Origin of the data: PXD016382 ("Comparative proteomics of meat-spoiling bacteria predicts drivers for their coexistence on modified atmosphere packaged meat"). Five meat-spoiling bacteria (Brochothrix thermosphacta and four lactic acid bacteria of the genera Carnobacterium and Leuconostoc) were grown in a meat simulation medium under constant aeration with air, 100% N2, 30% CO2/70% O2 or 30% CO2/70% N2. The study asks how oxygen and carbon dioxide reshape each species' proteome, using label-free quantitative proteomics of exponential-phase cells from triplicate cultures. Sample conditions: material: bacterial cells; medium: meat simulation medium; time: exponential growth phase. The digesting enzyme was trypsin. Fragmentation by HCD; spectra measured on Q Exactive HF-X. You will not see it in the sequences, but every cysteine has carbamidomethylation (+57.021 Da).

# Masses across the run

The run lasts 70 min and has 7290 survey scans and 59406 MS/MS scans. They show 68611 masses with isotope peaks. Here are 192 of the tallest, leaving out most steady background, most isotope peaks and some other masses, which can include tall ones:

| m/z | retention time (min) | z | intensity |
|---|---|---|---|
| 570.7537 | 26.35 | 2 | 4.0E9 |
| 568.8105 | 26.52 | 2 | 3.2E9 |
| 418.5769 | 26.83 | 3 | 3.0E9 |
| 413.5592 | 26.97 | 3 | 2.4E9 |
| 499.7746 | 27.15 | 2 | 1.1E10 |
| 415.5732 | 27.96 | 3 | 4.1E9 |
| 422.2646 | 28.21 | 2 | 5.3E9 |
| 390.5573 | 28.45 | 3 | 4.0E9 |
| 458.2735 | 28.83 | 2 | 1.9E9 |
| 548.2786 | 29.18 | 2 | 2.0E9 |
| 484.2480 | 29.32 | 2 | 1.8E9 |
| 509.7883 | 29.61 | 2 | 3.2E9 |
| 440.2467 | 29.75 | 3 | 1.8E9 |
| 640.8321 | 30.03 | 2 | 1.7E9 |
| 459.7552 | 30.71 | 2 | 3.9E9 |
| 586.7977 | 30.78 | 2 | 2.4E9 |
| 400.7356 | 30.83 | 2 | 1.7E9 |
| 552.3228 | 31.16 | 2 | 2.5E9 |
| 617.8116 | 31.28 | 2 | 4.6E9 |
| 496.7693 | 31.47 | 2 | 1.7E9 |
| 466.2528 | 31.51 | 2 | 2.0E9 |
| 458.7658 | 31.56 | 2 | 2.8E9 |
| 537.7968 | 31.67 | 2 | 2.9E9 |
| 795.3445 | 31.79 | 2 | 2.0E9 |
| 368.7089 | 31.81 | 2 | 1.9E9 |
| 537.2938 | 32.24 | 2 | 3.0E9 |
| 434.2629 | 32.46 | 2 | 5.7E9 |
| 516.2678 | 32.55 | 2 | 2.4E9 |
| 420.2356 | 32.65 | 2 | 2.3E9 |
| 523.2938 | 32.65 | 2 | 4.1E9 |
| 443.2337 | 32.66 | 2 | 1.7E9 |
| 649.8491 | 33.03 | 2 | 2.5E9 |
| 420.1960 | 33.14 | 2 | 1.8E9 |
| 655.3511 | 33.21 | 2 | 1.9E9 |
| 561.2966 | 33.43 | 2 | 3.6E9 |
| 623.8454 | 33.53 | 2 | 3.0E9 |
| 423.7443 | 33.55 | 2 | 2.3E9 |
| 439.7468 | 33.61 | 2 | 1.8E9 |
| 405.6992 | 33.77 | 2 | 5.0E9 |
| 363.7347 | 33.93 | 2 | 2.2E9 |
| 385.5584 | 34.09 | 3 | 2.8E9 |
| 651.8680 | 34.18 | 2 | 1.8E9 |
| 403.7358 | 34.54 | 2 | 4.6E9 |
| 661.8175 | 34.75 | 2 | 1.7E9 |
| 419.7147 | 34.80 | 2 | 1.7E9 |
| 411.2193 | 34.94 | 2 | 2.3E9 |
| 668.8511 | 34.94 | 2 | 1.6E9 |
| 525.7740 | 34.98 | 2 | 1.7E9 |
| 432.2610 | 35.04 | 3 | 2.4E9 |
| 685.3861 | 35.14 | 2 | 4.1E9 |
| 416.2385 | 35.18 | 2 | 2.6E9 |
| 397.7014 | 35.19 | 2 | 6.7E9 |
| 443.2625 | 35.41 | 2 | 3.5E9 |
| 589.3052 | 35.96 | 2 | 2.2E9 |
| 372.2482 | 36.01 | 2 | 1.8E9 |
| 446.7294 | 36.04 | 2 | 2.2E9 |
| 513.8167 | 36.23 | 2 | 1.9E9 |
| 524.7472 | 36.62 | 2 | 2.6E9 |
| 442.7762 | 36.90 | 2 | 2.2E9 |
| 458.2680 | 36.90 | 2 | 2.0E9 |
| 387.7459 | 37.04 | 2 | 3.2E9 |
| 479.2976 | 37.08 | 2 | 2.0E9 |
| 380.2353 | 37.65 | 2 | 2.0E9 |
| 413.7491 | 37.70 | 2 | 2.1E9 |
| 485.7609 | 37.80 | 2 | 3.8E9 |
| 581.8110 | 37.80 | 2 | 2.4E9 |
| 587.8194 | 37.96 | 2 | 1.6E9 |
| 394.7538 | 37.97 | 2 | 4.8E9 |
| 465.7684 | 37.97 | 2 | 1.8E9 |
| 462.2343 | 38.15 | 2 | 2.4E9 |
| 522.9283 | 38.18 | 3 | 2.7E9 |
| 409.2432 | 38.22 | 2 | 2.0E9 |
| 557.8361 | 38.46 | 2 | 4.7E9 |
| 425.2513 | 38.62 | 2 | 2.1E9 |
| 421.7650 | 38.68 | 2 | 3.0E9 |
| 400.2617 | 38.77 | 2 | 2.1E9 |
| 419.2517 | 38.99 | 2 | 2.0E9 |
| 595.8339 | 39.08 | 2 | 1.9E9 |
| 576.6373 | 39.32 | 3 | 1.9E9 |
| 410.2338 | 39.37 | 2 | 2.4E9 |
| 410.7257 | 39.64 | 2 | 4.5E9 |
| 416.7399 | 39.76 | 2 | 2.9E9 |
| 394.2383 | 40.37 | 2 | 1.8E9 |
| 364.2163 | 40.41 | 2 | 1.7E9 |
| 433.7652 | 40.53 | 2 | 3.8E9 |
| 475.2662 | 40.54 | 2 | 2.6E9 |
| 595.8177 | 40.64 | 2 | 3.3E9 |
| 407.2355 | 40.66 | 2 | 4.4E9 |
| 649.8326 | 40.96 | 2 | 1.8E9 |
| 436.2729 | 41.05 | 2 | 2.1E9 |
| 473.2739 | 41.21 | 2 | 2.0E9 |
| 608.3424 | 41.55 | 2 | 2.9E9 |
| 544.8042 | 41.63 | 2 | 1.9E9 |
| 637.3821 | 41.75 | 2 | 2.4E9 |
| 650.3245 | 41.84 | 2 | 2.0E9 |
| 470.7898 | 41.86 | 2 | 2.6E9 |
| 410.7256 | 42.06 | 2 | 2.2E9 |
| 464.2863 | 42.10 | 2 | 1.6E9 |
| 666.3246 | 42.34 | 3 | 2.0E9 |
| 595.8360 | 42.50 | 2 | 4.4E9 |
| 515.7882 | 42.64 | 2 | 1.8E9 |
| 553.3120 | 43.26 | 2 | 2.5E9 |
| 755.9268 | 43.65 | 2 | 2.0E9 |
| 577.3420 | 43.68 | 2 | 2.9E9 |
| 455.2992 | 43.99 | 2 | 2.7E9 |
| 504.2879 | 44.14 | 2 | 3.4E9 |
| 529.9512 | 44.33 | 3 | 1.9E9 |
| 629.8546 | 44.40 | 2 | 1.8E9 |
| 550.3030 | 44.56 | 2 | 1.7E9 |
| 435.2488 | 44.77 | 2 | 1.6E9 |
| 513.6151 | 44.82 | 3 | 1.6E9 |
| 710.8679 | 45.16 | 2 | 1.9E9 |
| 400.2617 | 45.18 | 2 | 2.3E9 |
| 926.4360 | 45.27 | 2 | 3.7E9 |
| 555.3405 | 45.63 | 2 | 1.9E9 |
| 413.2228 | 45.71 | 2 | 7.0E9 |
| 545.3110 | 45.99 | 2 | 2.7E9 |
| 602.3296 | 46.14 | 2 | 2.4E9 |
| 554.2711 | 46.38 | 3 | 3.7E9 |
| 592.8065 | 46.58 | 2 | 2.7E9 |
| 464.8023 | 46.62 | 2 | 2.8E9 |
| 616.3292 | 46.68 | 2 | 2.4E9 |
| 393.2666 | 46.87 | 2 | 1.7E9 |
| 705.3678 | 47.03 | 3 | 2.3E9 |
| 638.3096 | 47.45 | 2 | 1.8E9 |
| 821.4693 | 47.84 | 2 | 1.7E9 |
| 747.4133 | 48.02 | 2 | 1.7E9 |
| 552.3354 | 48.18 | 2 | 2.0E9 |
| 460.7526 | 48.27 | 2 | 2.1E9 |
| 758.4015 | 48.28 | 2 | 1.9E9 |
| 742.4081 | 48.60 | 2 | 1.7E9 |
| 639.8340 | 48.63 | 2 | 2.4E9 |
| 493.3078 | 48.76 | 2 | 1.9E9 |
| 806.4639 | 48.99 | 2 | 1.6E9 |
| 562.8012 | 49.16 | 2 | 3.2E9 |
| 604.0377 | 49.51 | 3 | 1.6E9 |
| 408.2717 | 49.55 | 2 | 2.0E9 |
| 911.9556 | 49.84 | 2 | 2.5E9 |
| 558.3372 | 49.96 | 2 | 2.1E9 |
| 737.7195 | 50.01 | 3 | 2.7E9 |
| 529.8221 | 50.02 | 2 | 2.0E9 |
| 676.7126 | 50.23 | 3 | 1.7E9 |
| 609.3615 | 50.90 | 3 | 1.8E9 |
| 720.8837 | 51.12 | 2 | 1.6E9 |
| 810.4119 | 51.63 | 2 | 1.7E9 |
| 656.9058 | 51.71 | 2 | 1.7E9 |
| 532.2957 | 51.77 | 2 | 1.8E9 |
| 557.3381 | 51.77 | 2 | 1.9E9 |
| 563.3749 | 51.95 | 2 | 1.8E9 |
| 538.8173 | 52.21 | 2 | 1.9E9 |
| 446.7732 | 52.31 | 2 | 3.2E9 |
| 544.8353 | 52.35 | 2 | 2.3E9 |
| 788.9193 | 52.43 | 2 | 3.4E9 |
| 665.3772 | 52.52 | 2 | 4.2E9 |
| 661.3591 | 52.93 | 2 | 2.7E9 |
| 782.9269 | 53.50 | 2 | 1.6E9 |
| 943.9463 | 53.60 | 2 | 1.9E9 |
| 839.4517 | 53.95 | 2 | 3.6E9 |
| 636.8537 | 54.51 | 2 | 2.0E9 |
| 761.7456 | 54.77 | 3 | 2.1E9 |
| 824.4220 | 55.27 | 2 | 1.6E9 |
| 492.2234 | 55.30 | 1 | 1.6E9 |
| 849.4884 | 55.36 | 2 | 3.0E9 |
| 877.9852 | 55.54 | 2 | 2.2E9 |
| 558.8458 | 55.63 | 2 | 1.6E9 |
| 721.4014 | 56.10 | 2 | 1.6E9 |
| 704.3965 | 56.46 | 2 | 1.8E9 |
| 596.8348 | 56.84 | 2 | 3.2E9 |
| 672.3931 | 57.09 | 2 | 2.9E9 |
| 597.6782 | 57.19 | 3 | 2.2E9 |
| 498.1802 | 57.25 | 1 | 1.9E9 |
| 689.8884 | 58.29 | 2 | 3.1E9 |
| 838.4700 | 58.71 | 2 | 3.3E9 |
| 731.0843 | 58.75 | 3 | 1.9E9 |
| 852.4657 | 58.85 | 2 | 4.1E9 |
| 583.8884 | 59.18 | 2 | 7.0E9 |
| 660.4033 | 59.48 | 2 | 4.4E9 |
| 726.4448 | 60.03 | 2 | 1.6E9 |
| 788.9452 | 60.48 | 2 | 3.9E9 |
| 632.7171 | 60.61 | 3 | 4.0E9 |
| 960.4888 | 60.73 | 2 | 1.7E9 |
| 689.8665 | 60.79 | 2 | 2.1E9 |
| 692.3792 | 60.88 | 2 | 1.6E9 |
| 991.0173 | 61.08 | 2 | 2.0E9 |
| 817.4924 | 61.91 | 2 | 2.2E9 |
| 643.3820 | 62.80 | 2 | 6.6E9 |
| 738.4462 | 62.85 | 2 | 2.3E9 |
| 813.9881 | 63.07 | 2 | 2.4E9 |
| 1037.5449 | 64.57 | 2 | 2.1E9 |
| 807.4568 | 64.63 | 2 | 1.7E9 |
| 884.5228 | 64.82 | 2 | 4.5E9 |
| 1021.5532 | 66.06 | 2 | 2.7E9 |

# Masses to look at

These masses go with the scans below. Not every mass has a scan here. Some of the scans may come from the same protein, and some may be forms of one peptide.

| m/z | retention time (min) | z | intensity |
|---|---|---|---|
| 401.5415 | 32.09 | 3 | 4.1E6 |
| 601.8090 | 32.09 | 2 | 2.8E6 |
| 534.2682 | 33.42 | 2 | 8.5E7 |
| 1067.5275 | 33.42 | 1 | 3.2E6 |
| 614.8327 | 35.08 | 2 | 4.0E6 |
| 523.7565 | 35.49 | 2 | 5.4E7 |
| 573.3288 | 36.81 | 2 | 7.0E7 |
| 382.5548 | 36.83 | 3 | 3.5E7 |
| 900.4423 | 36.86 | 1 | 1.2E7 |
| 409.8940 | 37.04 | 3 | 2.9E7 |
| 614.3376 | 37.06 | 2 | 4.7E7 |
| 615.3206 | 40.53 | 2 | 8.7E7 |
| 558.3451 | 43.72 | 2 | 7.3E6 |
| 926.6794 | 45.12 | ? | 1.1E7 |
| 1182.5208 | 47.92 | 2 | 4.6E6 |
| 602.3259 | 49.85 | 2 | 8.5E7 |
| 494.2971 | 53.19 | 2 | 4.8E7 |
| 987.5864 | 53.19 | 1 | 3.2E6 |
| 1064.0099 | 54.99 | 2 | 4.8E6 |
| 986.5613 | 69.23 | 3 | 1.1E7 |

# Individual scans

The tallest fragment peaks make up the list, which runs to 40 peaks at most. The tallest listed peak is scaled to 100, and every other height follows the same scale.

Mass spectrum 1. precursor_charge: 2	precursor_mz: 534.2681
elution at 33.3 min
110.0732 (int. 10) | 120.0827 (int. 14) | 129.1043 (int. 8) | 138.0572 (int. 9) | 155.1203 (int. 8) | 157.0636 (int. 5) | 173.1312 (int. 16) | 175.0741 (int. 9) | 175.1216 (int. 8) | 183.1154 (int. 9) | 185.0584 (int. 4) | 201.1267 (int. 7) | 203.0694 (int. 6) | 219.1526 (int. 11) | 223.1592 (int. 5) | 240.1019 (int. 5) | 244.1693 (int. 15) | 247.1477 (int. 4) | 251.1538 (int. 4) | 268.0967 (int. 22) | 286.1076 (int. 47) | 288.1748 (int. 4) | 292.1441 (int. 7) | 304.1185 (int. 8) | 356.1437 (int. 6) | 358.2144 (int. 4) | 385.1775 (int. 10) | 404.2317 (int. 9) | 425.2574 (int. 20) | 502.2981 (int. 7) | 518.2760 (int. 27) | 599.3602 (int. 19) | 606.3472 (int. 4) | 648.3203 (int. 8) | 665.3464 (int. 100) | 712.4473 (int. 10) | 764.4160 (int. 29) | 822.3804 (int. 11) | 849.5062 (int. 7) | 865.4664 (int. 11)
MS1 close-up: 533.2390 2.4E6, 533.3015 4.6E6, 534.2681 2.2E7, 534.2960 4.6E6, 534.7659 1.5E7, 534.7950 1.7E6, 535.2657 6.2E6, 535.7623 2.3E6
First choice: DSTVFNTQR (0.99)
Protein: Anaerobic ribonucleoside-triphosphate reductase (nrdD, A0A291BWD3)
Peak annotations: 120.0827: immonium F, 173.1312: internal TV-CO, 175.0741: a2, 175.1216: y1, 183.1154: internal TV-H2O, 185.0584: b2-H2O, 201.1267: internal TV, 203.0694: b2, 219.1526: internal VF-CO, 247.1477: internal VF, 286.1076: b3-H2O, 304.1185: b3, 385.1775: b4-H2O, 404.2317: y3, 518.2760: y4, 648.3203: y5-NH3, 665.3464: y5, 764.4160: y6, 865.4664: y7

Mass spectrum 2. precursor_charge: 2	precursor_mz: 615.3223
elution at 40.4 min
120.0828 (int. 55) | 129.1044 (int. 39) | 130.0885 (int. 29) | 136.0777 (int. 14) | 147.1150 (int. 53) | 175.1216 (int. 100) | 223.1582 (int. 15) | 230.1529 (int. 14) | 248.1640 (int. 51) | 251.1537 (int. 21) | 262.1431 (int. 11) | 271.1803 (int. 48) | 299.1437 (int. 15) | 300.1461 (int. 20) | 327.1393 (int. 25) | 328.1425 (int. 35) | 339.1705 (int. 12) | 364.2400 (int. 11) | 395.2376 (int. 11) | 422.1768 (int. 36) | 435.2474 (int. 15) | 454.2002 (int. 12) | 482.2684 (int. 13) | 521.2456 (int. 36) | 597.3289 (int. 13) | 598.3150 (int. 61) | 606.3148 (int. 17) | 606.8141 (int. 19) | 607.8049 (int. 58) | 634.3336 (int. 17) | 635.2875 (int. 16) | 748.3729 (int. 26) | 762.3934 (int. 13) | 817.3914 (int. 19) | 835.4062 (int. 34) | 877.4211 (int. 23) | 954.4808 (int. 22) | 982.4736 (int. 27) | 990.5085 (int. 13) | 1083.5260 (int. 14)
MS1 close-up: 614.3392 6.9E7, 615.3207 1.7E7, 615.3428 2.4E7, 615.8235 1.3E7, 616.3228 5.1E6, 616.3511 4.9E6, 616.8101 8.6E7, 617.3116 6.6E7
First choice: RDEYALSFTK (0.99)
Protein: Anaerobic ribonucleoside-triphosphate reductase (nrdD, A0A291BWD3)
Peak annotations: 120.0828: immonium F, 129.1044: y1-H2O, 130.0885: y1-NH3, 136.0777: immonium Y, 147.1150: y1, 230.1529: y2-H2O, 248.1640: y2, 395.2376: y3, 482.2684: y4, 606.3148: p-H2O++, 606.8141: p-H2O++ isotope, 635.2875: b5, 748.3729: b6, 817.3914: b7-H2O, 835.4062: b7, 954.4808: a8, 982.4736: b8, 1083.5260: b9

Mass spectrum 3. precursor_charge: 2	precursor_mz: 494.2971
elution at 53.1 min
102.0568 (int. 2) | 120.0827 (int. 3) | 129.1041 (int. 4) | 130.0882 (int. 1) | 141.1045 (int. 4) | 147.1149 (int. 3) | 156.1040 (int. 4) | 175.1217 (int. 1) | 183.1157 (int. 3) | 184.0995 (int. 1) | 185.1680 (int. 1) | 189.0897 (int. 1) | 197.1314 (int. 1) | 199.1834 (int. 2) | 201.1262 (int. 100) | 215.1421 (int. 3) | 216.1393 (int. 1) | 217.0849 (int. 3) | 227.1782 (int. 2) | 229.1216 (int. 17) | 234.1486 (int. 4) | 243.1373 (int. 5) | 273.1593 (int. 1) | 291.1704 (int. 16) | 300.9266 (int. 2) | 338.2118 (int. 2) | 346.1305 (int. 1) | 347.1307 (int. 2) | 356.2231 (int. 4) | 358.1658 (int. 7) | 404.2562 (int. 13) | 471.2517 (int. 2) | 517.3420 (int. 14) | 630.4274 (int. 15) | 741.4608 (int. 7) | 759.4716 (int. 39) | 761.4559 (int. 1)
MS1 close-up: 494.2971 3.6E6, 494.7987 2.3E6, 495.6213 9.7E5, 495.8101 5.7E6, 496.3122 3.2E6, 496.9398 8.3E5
First choice: DIEILLGSK (0.99)
Protein: GTPase Era (era, A0A2X0PX26)
Peak annotations: 102.0568: immonium E, 129.1041: y1-H2O, 130.0882: y1-NH3, 147.1149: y1, 199.1834: internal IL-CO, 201.1262: a2, 215.1421: internal IE-CO, 216.1393: y2-H2O, 227.1782: internal IL, 229.1216: b2, 234.1486: y2, 243.1373: internal IE, 273.1593: y3-H2O, 291.1704: y3, 338.2118: internal IEI-H2O, 356.2231: internal IEI, 358.1658: b3, 404.2562: y4, 471.2517: b4, 517.3420: y5, 630.4274: y6, 741.4608: y7-H2O, 759.4716: y7

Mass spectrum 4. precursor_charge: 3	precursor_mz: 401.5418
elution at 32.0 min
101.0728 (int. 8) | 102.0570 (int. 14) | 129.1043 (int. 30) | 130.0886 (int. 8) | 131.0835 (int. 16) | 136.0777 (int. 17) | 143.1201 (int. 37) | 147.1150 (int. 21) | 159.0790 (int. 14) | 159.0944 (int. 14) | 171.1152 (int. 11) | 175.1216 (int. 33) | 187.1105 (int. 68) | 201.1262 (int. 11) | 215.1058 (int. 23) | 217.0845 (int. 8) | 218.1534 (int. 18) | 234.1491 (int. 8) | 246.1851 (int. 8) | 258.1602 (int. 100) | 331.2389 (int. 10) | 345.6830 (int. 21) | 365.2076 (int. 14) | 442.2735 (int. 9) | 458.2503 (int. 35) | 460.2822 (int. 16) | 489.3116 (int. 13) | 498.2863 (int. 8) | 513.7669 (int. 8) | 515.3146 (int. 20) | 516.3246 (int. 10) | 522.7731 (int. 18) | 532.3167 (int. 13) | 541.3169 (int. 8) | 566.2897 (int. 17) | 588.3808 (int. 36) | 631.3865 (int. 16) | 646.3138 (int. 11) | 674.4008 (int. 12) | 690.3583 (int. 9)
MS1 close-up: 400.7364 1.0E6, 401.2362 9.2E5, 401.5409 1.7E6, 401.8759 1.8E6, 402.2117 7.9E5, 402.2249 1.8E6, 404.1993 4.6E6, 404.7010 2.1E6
First choice: ASEWVDPSRR (0.99)
Protein: Anaerobic ribonucleoside-triphosphate reductase (nrdD, A0A291BWD3)
Peak annotations: 102.0570: immonium E, 131.0835: a2, 159.0790: b2, 159.0944: immonium W, 175.1216: y1, 258.1602: y4++, 365.2076: y6++, 458.2503: y7++, 498.2863: y4-NH3, 513.7669: y8-H2O++, 515.3146: y4, 522.7731: y8++, 566.2897: y9++

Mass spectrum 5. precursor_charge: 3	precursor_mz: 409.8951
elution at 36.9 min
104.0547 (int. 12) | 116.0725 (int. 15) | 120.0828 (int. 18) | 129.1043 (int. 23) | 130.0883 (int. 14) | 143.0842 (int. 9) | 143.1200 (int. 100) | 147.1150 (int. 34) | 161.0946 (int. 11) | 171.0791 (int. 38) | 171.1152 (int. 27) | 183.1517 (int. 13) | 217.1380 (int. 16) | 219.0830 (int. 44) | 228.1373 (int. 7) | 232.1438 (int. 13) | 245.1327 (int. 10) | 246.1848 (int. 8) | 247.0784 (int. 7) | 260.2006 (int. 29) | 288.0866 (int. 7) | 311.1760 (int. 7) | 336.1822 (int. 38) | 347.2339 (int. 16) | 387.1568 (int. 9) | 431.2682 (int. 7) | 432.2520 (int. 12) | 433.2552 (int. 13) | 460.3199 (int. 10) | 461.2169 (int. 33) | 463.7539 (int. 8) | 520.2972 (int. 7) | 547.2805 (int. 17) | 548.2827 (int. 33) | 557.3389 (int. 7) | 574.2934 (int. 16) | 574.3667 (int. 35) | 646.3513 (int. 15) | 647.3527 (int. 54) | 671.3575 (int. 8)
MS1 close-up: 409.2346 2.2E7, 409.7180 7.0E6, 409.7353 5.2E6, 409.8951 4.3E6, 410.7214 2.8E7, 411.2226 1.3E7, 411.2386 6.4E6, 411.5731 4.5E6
First choice: STLMNHIVGQK (0.90)
Protein: GTPase Era (era, A0A2X0PX26)
Peak annotations: 104.0547: immonium M, 130.0883: y1-NH3, 147.1150: y1, 161.0946: a2, 171.0791: b2-H2O, 431.2682: y4, 463.7539: y8++, 520.2972: y9++

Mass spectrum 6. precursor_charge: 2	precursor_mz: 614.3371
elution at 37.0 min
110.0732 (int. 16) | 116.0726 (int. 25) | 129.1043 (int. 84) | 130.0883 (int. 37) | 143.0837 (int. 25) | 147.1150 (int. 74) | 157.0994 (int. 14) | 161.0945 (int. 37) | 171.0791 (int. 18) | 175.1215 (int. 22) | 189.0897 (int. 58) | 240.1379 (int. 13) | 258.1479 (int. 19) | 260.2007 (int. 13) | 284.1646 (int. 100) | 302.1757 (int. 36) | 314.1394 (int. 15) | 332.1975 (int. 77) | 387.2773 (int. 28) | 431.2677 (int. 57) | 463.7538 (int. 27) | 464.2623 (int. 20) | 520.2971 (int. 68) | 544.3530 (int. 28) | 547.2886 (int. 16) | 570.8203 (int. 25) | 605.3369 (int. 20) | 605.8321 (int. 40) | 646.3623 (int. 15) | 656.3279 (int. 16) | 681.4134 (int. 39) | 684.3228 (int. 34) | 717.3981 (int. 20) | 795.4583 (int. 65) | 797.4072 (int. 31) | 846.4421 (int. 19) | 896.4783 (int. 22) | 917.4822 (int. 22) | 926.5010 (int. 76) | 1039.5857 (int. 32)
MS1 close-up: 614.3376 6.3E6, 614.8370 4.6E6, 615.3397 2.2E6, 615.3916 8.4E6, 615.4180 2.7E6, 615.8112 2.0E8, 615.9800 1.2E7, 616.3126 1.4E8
The same neutral mass as scan 5, at another charge and at about the same time. The peaks in common include scan 5's y1, y4, y8++ and y9++.
First choice: STLMNHIVGQK (0.99)
Protein: GTPase Era (era, A0A2X0PX26)
Peak annotations: 110.0732: immonium H, 129.1043: y1-H2O, 130.0883: y1-NH3, 147.1150: y1, 157.0994: internal VG, 161.0945: a2, 171.0791: b2-H2O, 189.0897: b2, 258.1479: y2-NH3, 284.1646: b3-H2O, 302.1757: b3, 332.1975: y3, 431.2677: y4, 463.7538: y8++, 520.2971: y9++, 544.3530: y5, 570.8203: y10++, 605.3369: p-H2O++, 656.3279: a6, 681.4134: y6, 684.3228: b6, 795.4583: y7, 797.4072: b7, 896.4783: b8, 926.5010: y8, 1039.5857: y9

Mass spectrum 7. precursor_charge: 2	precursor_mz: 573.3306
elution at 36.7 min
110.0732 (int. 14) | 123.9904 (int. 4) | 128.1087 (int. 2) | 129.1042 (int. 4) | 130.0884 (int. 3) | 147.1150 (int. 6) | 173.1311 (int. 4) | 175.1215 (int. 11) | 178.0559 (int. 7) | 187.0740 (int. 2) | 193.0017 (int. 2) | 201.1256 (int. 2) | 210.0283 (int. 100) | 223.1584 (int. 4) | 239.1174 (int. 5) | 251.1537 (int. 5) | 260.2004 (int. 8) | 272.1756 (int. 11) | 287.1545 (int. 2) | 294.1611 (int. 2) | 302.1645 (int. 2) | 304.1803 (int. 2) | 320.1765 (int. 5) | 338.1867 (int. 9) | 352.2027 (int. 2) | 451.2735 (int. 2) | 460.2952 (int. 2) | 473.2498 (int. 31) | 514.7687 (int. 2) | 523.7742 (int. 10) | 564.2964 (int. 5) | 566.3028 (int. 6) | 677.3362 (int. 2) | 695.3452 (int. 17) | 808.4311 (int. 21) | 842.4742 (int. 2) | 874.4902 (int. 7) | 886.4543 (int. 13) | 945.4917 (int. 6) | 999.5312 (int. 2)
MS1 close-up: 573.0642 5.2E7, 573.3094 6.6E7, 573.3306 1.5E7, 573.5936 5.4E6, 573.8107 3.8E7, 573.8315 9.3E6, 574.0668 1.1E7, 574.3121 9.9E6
First choice: FRPLEQDIK (0.90)
Protein: Anaerobic ribonucleoside-triphosphate reductase (nrdD, A0A291BWD3)
Peak annotations: 129.1042: y1-H2O, 130.0884: y1-NH3, 147.1150: y1, 260.2004: y2, 287.1545: b2-NH3, 304.1803: b2, 842.4742: y7, 886.4543: b7, 999.5312: b8

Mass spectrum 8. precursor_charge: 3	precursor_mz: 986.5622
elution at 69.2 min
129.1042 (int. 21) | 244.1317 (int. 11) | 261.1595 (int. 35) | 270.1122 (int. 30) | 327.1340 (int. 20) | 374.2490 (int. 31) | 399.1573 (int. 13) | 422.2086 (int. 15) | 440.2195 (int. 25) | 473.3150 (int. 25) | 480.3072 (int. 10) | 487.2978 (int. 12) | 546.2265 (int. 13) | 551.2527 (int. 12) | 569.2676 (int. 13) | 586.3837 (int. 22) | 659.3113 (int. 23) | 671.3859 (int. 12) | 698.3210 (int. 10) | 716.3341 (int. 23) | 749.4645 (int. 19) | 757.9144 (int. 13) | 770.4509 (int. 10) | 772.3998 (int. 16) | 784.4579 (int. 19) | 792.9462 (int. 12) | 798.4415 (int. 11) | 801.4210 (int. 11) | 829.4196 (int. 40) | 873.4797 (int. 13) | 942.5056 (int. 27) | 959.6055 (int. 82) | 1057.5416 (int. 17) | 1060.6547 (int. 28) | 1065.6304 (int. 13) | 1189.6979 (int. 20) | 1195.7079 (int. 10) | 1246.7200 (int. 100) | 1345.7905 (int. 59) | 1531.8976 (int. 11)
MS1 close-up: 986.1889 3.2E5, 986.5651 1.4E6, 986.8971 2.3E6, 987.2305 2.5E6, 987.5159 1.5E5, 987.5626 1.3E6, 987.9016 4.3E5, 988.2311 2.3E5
First choice: LGPGDEFIIDKLQSVVGETPIYLVINK (0.99)
Protein: GTPase Era (era, A0A2X0PX26)
Peak annotations: 129.1042: y1-H2O, 244.1317: y2-NH3, 261.1595: y2, 270.1122: internal PGD, 327.1340: internal GPGD, 374.2490: y3, 399.1573: internal PGDE, 422.2086: b5-H2O, 440.2195: b5, 473.3150: y4, 480.3072: y8++, 487.2978: internal PIYL, 546.2265: internal PGDEF, 551.2527: b6-H2O, 569.2676: b6, 659.3113: internal PGDEFI, 698.3210: b7-H2O, 716.3341: b7, 749.4645: y6, 801.4210: a8, 829.4196: b8, 942.5056: b9, 959.6055: y8, 1057.5416: b10, 1060.6547: y9, 1189.6979: y10, 1246.7200: y11, 1345.7905: y12, 1531.8976: y14

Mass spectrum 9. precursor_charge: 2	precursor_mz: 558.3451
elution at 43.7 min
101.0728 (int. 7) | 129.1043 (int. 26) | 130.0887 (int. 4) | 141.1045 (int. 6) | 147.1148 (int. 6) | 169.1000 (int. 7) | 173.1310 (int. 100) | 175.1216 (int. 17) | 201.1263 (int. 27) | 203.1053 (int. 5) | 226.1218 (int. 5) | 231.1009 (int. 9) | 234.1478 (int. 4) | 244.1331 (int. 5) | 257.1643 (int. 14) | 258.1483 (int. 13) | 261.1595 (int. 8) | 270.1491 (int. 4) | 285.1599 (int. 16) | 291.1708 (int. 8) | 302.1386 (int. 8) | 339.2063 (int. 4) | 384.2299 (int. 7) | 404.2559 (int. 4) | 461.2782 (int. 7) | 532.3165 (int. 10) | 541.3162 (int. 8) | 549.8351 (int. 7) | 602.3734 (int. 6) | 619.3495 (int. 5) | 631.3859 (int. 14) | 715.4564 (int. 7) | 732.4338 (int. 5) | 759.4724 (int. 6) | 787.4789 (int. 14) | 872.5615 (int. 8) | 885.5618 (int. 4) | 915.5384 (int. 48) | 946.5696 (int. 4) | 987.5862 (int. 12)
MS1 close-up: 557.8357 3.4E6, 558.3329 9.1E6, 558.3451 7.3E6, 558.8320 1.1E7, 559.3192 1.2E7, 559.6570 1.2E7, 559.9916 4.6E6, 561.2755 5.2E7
Relative to scan 3, this peptide measures about 128.10 Da heavier. The peaks in common include that scan's y1, y2, y3, y4 and y7.
First choice: KDIEILLGSK (0.90)
Protein: GTPase Era (era, A0A2X0PX26)
Peak annotations: 129.1043: y1-H2O, 130.0887: y1-NH3, 147.1148: y1, 226.1218: b2-H2O, 234.1478: y2, 244.1331: b2, 291.1708: y3, 339.2063: b3-H2O, 404.2559: y4, 549.8351: p-NH3++, 759.4724: y7, 872.5615: y8, 987.5862: y9

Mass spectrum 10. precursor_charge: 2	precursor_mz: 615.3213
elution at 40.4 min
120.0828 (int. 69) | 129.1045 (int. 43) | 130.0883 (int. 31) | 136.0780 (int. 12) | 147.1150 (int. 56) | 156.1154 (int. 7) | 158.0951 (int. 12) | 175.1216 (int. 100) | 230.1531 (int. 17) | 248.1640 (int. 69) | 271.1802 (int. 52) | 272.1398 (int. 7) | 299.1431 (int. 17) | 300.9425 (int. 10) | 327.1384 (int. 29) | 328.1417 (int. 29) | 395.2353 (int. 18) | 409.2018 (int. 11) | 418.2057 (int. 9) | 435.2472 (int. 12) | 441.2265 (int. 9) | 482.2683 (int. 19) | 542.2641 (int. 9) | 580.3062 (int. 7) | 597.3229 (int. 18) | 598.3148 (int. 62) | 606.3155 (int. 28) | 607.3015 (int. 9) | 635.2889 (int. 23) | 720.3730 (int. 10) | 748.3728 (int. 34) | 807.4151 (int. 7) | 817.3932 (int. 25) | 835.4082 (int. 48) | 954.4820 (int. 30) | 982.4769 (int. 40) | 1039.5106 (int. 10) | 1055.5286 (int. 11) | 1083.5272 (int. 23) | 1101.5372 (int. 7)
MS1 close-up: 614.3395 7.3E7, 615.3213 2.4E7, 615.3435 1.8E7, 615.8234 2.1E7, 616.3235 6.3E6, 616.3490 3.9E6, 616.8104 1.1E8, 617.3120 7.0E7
The same precursor as scan 2 and at about the same time. The peaks in common include that scan's b6, b7, b8, b9, y1, y2, y3 and y4.
First choice: RDEYALSFTK (0.99)
Protein: Anaerobic ribonucleoside-triphosphate reductase (nrdD, A0A291BWD3)
Peak annotations: 120.0828: immonium F, 129.1045: y1-H2O, 130.0883: y1-NH3, 136.0780: immonium Y, 147.1150: y1, 230.1531: y2-H2O, 248.1640: y2, 272.1398: b2, 395.2353: y3, 409.2018: b7-H2O++, 418.2057: b7++, 482.2683: y4, 542.2641: b9++, 606.3155: p-H2O++, 635.2889: b5, 748.3728: b6, 807.4151: a7, 817.3932: b7-H2O, 835.4082: b7, 954.4820: a8, 982.4769: b8, 1055.5286: y9-H2O, 1083.5272: b9

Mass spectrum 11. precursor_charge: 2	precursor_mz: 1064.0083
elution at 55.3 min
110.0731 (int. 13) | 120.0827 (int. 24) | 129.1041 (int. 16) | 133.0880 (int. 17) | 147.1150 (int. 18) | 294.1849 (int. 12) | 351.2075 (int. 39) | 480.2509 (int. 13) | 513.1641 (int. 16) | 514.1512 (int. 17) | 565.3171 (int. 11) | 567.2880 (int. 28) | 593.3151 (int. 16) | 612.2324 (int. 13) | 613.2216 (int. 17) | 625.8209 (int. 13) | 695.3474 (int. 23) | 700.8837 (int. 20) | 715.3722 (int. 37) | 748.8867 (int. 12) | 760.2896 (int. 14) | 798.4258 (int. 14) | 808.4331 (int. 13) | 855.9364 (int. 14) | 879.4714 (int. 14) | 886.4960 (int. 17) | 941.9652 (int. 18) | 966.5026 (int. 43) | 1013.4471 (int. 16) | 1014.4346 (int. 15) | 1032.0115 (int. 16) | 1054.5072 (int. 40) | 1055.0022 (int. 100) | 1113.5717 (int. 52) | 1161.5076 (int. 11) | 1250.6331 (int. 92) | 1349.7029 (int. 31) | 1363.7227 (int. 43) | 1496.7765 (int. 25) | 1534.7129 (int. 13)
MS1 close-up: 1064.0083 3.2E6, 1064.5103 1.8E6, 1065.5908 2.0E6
First choice: ENGDDVFVHFSAIQSEGFK isolated at M+1 (0.90)
Protein: Cold-shock protein (cspC, A0A1D2L855)
Peak annotations: 110.0731: immonium H, 120.0827: immonium F, 129.1041: y1-H2O, 147.1150: y1, 294.1849: y2, 351.2075: y3, 480.2509: y4, 513.1641: b5-H2O, 514.1512: b5-NH3, 567.2880: y5, 612.2324: b6-H2O, 613.2216: b6-NH3, 625.8209: y11++, 695.3474: y6, 748.8867: y13++, 760.2896: b7-NH3, 798.4258: y14++, 808.4331: y7, 855.9364: y15++, 879.4714: y8, 941.9652: y17++, 966.5026: y9, 1013.4471: b9, 1054.5072: p-H2O++, 1055.0022: p-NH3++, 1113.5717: y10, 1250.6331: y11, 1349.7029: y12, 1496.7765: y13

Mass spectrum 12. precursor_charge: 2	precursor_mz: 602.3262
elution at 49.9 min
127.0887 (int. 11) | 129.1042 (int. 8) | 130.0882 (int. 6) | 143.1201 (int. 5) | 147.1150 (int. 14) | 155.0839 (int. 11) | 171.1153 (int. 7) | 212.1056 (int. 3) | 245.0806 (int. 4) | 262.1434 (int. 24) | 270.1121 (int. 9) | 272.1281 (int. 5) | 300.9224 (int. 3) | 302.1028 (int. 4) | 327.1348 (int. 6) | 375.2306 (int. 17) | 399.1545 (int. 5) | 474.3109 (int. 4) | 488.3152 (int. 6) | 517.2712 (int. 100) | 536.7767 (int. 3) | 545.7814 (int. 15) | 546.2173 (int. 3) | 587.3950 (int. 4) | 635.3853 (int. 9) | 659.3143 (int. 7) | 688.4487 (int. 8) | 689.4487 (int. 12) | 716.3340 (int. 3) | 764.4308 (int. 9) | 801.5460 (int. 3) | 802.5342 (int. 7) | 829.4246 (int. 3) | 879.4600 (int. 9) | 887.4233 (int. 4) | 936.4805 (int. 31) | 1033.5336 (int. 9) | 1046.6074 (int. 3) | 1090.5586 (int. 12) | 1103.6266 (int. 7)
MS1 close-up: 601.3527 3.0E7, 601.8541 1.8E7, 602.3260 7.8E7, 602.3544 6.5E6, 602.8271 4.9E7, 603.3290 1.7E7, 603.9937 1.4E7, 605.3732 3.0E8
First choice: LGPGDEFIIDK (0.99)
Protein: GTPase Era (era, A0A2X0PX26)
Peak annotations: 127.0887: internal GP-CO, 129.1042: y1-H2O, 130.0882: y1-NH3, 143.1201: a2, 147.1150: y1, 155.0839: internal GP, 171.1153: b2, 212.1056: internal GPG, 245.0806: internal DE, 262.1434: y2, 270.1121: internal PGD, 302.1028: internal GDE, 327.1348: internal GPGD, 375.2306: y3, 399.1545: internal PGDE, 488.3152: y4, 517.2712: y9++, 536.7767: y10-H2O++, 545.7814: y10++, 635.3853: y5, 659.3143: internal PGDEFI, 716.3340: b7, 764.4308: y6, 829.4246: b8, 879.4600: y7, 936.4805: y8, 1033.5336: y9, 1090.5586: y10
Likely co-fragmented peptide: VGDELTLVVTR/2 at m/z 601.35, with 272.1281: b3, 474.3109: y4, 587.3950: y5, 688.4487: y6

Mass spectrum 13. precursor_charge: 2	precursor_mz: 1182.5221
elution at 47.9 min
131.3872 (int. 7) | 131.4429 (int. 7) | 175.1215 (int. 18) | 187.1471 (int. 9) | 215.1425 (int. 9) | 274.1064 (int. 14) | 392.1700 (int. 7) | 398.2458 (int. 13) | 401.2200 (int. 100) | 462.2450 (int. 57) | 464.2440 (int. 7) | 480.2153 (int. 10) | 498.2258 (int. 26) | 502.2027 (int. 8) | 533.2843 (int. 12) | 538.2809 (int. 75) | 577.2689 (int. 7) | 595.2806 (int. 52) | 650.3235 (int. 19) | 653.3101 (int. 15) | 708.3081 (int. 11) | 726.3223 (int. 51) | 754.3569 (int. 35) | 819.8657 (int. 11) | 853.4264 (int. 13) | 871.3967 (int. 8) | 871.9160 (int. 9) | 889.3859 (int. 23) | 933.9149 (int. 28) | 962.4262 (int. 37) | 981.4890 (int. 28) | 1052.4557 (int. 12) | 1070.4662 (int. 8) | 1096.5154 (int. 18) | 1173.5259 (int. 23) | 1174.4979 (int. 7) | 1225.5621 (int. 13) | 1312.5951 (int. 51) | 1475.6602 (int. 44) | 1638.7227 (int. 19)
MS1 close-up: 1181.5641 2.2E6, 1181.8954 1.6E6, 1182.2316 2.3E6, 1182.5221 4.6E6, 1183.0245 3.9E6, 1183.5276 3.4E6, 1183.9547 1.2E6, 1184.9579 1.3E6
First choice: [-17.0265]-QLSEGPMYYSEDQVTDHPER (0.99)
Protein: GTPase Era (era, A0A2X0PX26)
Peak annotations: 175.1215: y1, 274.1064: internal SEG, 392.1700: internal PMY, 401.2200: y3, 480.2153: b5-H2O, 498.2258: b5, 538.2809: y4, 577.2689: b6-H2O, 595.2806: b6, 653.3101: y5, 708.3081: b7-H2O, 726.3223: b7, 754.3569: y6, 819.8657: y13++, 853.4264: y7, 889.3859: b8, 933.9149: y15++, 962.4262: y16++, 981.4890: y8, 1052.4557: b9, 1070.4662: y18++, 1096.5154: y9, 1173.5259: p-H2O++, 1225.5621: y10, 1312.5951: y11, 1475.6602: y12, 1638.7227: y13

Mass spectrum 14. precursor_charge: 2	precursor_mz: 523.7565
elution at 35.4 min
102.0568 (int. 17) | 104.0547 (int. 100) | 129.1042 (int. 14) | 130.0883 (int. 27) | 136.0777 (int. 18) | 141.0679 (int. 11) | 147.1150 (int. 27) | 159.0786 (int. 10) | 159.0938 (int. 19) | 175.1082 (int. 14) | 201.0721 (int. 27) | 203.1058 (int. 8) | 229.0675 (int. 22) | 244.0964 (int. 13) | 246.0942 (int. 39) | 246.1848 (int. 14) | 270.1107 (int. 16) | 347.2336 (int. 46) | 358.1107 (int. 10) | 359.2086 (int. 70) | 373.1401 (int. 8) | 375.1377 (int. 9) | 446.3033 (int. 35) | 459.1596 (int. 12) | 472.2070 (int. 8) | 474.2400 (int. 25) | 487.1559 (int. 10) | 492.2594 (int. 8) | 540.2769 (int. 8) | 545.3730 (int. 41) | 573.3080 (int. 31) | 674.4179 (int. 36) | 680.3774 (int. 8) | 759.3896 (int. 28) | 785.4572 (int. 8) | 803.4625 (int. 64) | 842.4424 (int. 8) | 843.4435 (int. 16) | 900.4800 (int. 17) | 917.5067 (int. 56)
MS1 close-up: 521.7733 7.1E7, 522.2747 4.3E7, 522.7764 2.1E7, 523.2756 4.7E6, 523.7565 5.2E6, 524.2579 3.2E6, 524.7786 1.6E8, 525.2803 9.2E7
First choice: ASEWVDPSR (0.99)
Protein: Anaerobic ribonucleoside-triphosphate reductase (nrdD, A0A291BWD3)
Peak annotations: 102.0568: immonium E, 141.0679: b2-H2O, 159.0786: b2, 159.0938: immonium W, 270.1107: b3-H2O, 359.2086: y3, 474.2400: y4, 573.3080: y5, 759.3896: y6

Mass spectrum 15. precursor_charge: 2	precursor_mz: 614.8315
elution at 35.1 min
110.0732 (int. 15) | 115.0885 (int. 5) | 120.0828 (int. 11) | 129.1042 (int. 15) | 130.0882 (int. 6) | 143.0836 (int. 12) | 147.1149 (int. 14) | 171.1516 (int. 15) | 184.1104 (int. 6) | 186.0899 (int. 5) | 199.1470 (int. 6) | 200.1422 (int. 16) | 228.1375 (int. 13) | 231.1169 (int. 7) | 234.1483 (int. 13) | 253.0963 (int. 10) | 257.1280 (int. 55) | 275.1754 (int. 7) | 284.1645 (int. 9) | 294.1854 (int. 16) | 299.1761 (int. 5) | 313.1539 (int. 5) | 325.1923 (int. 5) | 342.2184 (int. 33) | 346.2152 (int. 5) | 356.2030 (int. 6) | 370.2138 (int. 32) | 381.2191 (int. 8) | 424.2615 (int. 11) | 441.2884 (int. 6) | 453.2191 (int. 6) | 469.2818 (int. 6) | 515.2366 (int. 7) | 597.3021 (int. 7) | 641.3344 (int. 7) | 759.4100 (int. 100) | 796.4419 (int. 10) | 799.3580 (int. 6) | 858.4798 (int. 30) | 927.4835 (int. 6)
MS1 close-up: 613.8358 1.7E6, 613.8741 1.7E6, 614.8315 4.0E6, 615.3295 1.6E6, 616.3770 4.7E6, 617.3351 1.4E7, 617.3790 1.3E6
Compared with scan 6, the neutral mass is about 0.99 Da heavier. Shared peaks include scan 6's y1. Shifted by that mass: scan 6's y7 to 796.4419, y8 to 927.4835.
First choice: STLMN[+0.9840]HIVGQK (0.55)
Protein: GTPase Era (era, A0A2X0PX26), if the peptide is right
Peak annotations: 110.0732: immonium H, 130.0882: y1-NH3, 147.1149: y1, 275.1754: y2, 284.1645: b3-H2O, 796.4419: y7, 927.4835: y8

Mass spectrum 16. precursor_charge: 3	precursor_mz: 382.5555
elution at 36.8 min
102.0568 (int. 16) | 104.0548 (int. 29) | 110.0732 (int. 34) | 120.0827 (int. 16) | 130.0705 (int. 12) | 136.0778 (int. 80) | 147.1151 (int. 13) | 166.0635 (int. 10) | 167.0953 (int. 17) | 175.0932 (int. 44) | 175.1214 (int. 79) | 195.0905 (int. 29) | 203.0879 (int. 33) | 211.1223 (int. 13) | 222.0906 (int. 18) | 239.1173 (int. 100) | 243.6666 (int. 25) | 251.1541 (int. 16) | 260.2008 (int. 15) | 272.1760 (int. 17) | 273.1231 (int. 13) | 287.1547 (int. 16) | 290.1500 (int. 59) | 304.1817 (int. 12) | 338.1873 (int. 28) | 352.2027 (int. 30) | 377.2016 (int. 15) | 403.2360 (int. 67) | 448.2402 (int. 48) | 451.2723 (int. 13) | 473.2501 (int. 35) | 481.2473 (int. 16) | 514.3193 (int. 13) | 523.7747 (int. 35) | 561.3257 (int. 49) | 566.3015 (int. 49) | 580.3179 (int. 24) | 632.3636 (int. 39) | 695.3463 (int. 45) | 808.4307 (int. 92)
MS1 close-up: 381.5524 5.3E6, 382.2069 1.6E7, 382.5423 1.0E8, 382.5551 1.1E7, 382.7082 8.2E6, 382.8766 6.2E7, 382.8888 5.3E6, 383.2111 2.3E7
The same neutral mass as scan 7, in a different charge state and at about the same time. The peaks in common include that scan's b2, y1 and y2.
First choice: FRPLEQDIK (0.90)
Protein: Anaerobic ribonucleoside-triphosphate reductase (nrdD, A0A291BWD3)
Peak annotations: 120.0827: immonium F, 147.1151: y1, 260.2008: y2, 287.1547: b2-NH3, 304.1817: b2, 377.2016: b6-H2O++, 514.3193: b4

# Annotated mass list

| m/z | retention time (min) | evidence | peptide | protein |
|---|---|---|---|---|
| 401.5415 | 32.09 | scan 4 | ASEWVDPSRR | nrdD |
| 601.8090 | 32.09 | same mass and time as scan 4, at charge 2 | ASEWVDPSRR | nrdD |
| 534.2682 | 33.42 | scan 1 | DSTVFNTQR | nrdD |
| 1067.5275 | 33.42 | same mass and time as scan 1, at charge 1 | DSTVFNTQR | nrdD |
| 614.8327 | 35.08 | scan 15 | STLMN[+0.9840]HIVGQK (uncertain) | era, if the peptide is right |
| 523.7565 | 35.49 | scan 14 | ASEWVDPSR | nrdD |
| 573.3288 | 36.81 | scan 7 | FRPLEQDIK | nrdD |
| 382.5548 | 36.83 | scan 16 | FRPLEQDIK | nrdD |
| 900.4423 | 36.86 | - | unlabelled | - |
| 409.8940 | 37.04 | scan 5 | STLMNHIVGQK | era |
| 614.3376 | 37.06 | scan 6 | STLMNHIVGQK | era |
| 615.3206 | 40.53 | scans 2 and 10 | RDEYALSFTK | nrdD |
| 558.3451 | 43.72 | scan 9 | KDIEILLGSK | era |
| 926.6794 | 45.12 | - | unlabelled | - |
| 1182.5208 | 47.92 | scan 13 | [-17.0265]-QLSEGPMYYSEDQVTDHPER | era |
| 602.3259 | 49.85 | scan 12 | LGPGDEFIIDK | era |
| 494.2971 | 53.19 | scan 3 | DIEILLGSK | era |
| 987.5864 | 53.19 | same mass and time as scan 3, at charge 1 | DIEILLGSK | era |
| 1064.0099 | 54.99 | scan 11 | ENGDDVFVHFSAIQSEGFK isolated at M+1 | cspC |
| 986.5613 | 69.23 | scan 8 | LGPGDEFIIDKLQSVVGETPIYLVINK | era |

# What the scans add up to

- Scans 1, 2, 4, 7, 10, 14 and 16: 5 peptides of Anaerobic ribonucleoside-triphosphate reductase (nrdD, A0A291BWD3). These scans cover residues 7-15, 32-40 and 158-176 of its 623 residues.
- Scans 3, 5, 6, 8, 9, 12 and 13: 6 peptides of GTPase Era (era, A0A2X0PX26). These scans cover residues 22-32, 101-127, 173-192 and 265-274 of its 304 residues. Scan 15 may belong here too.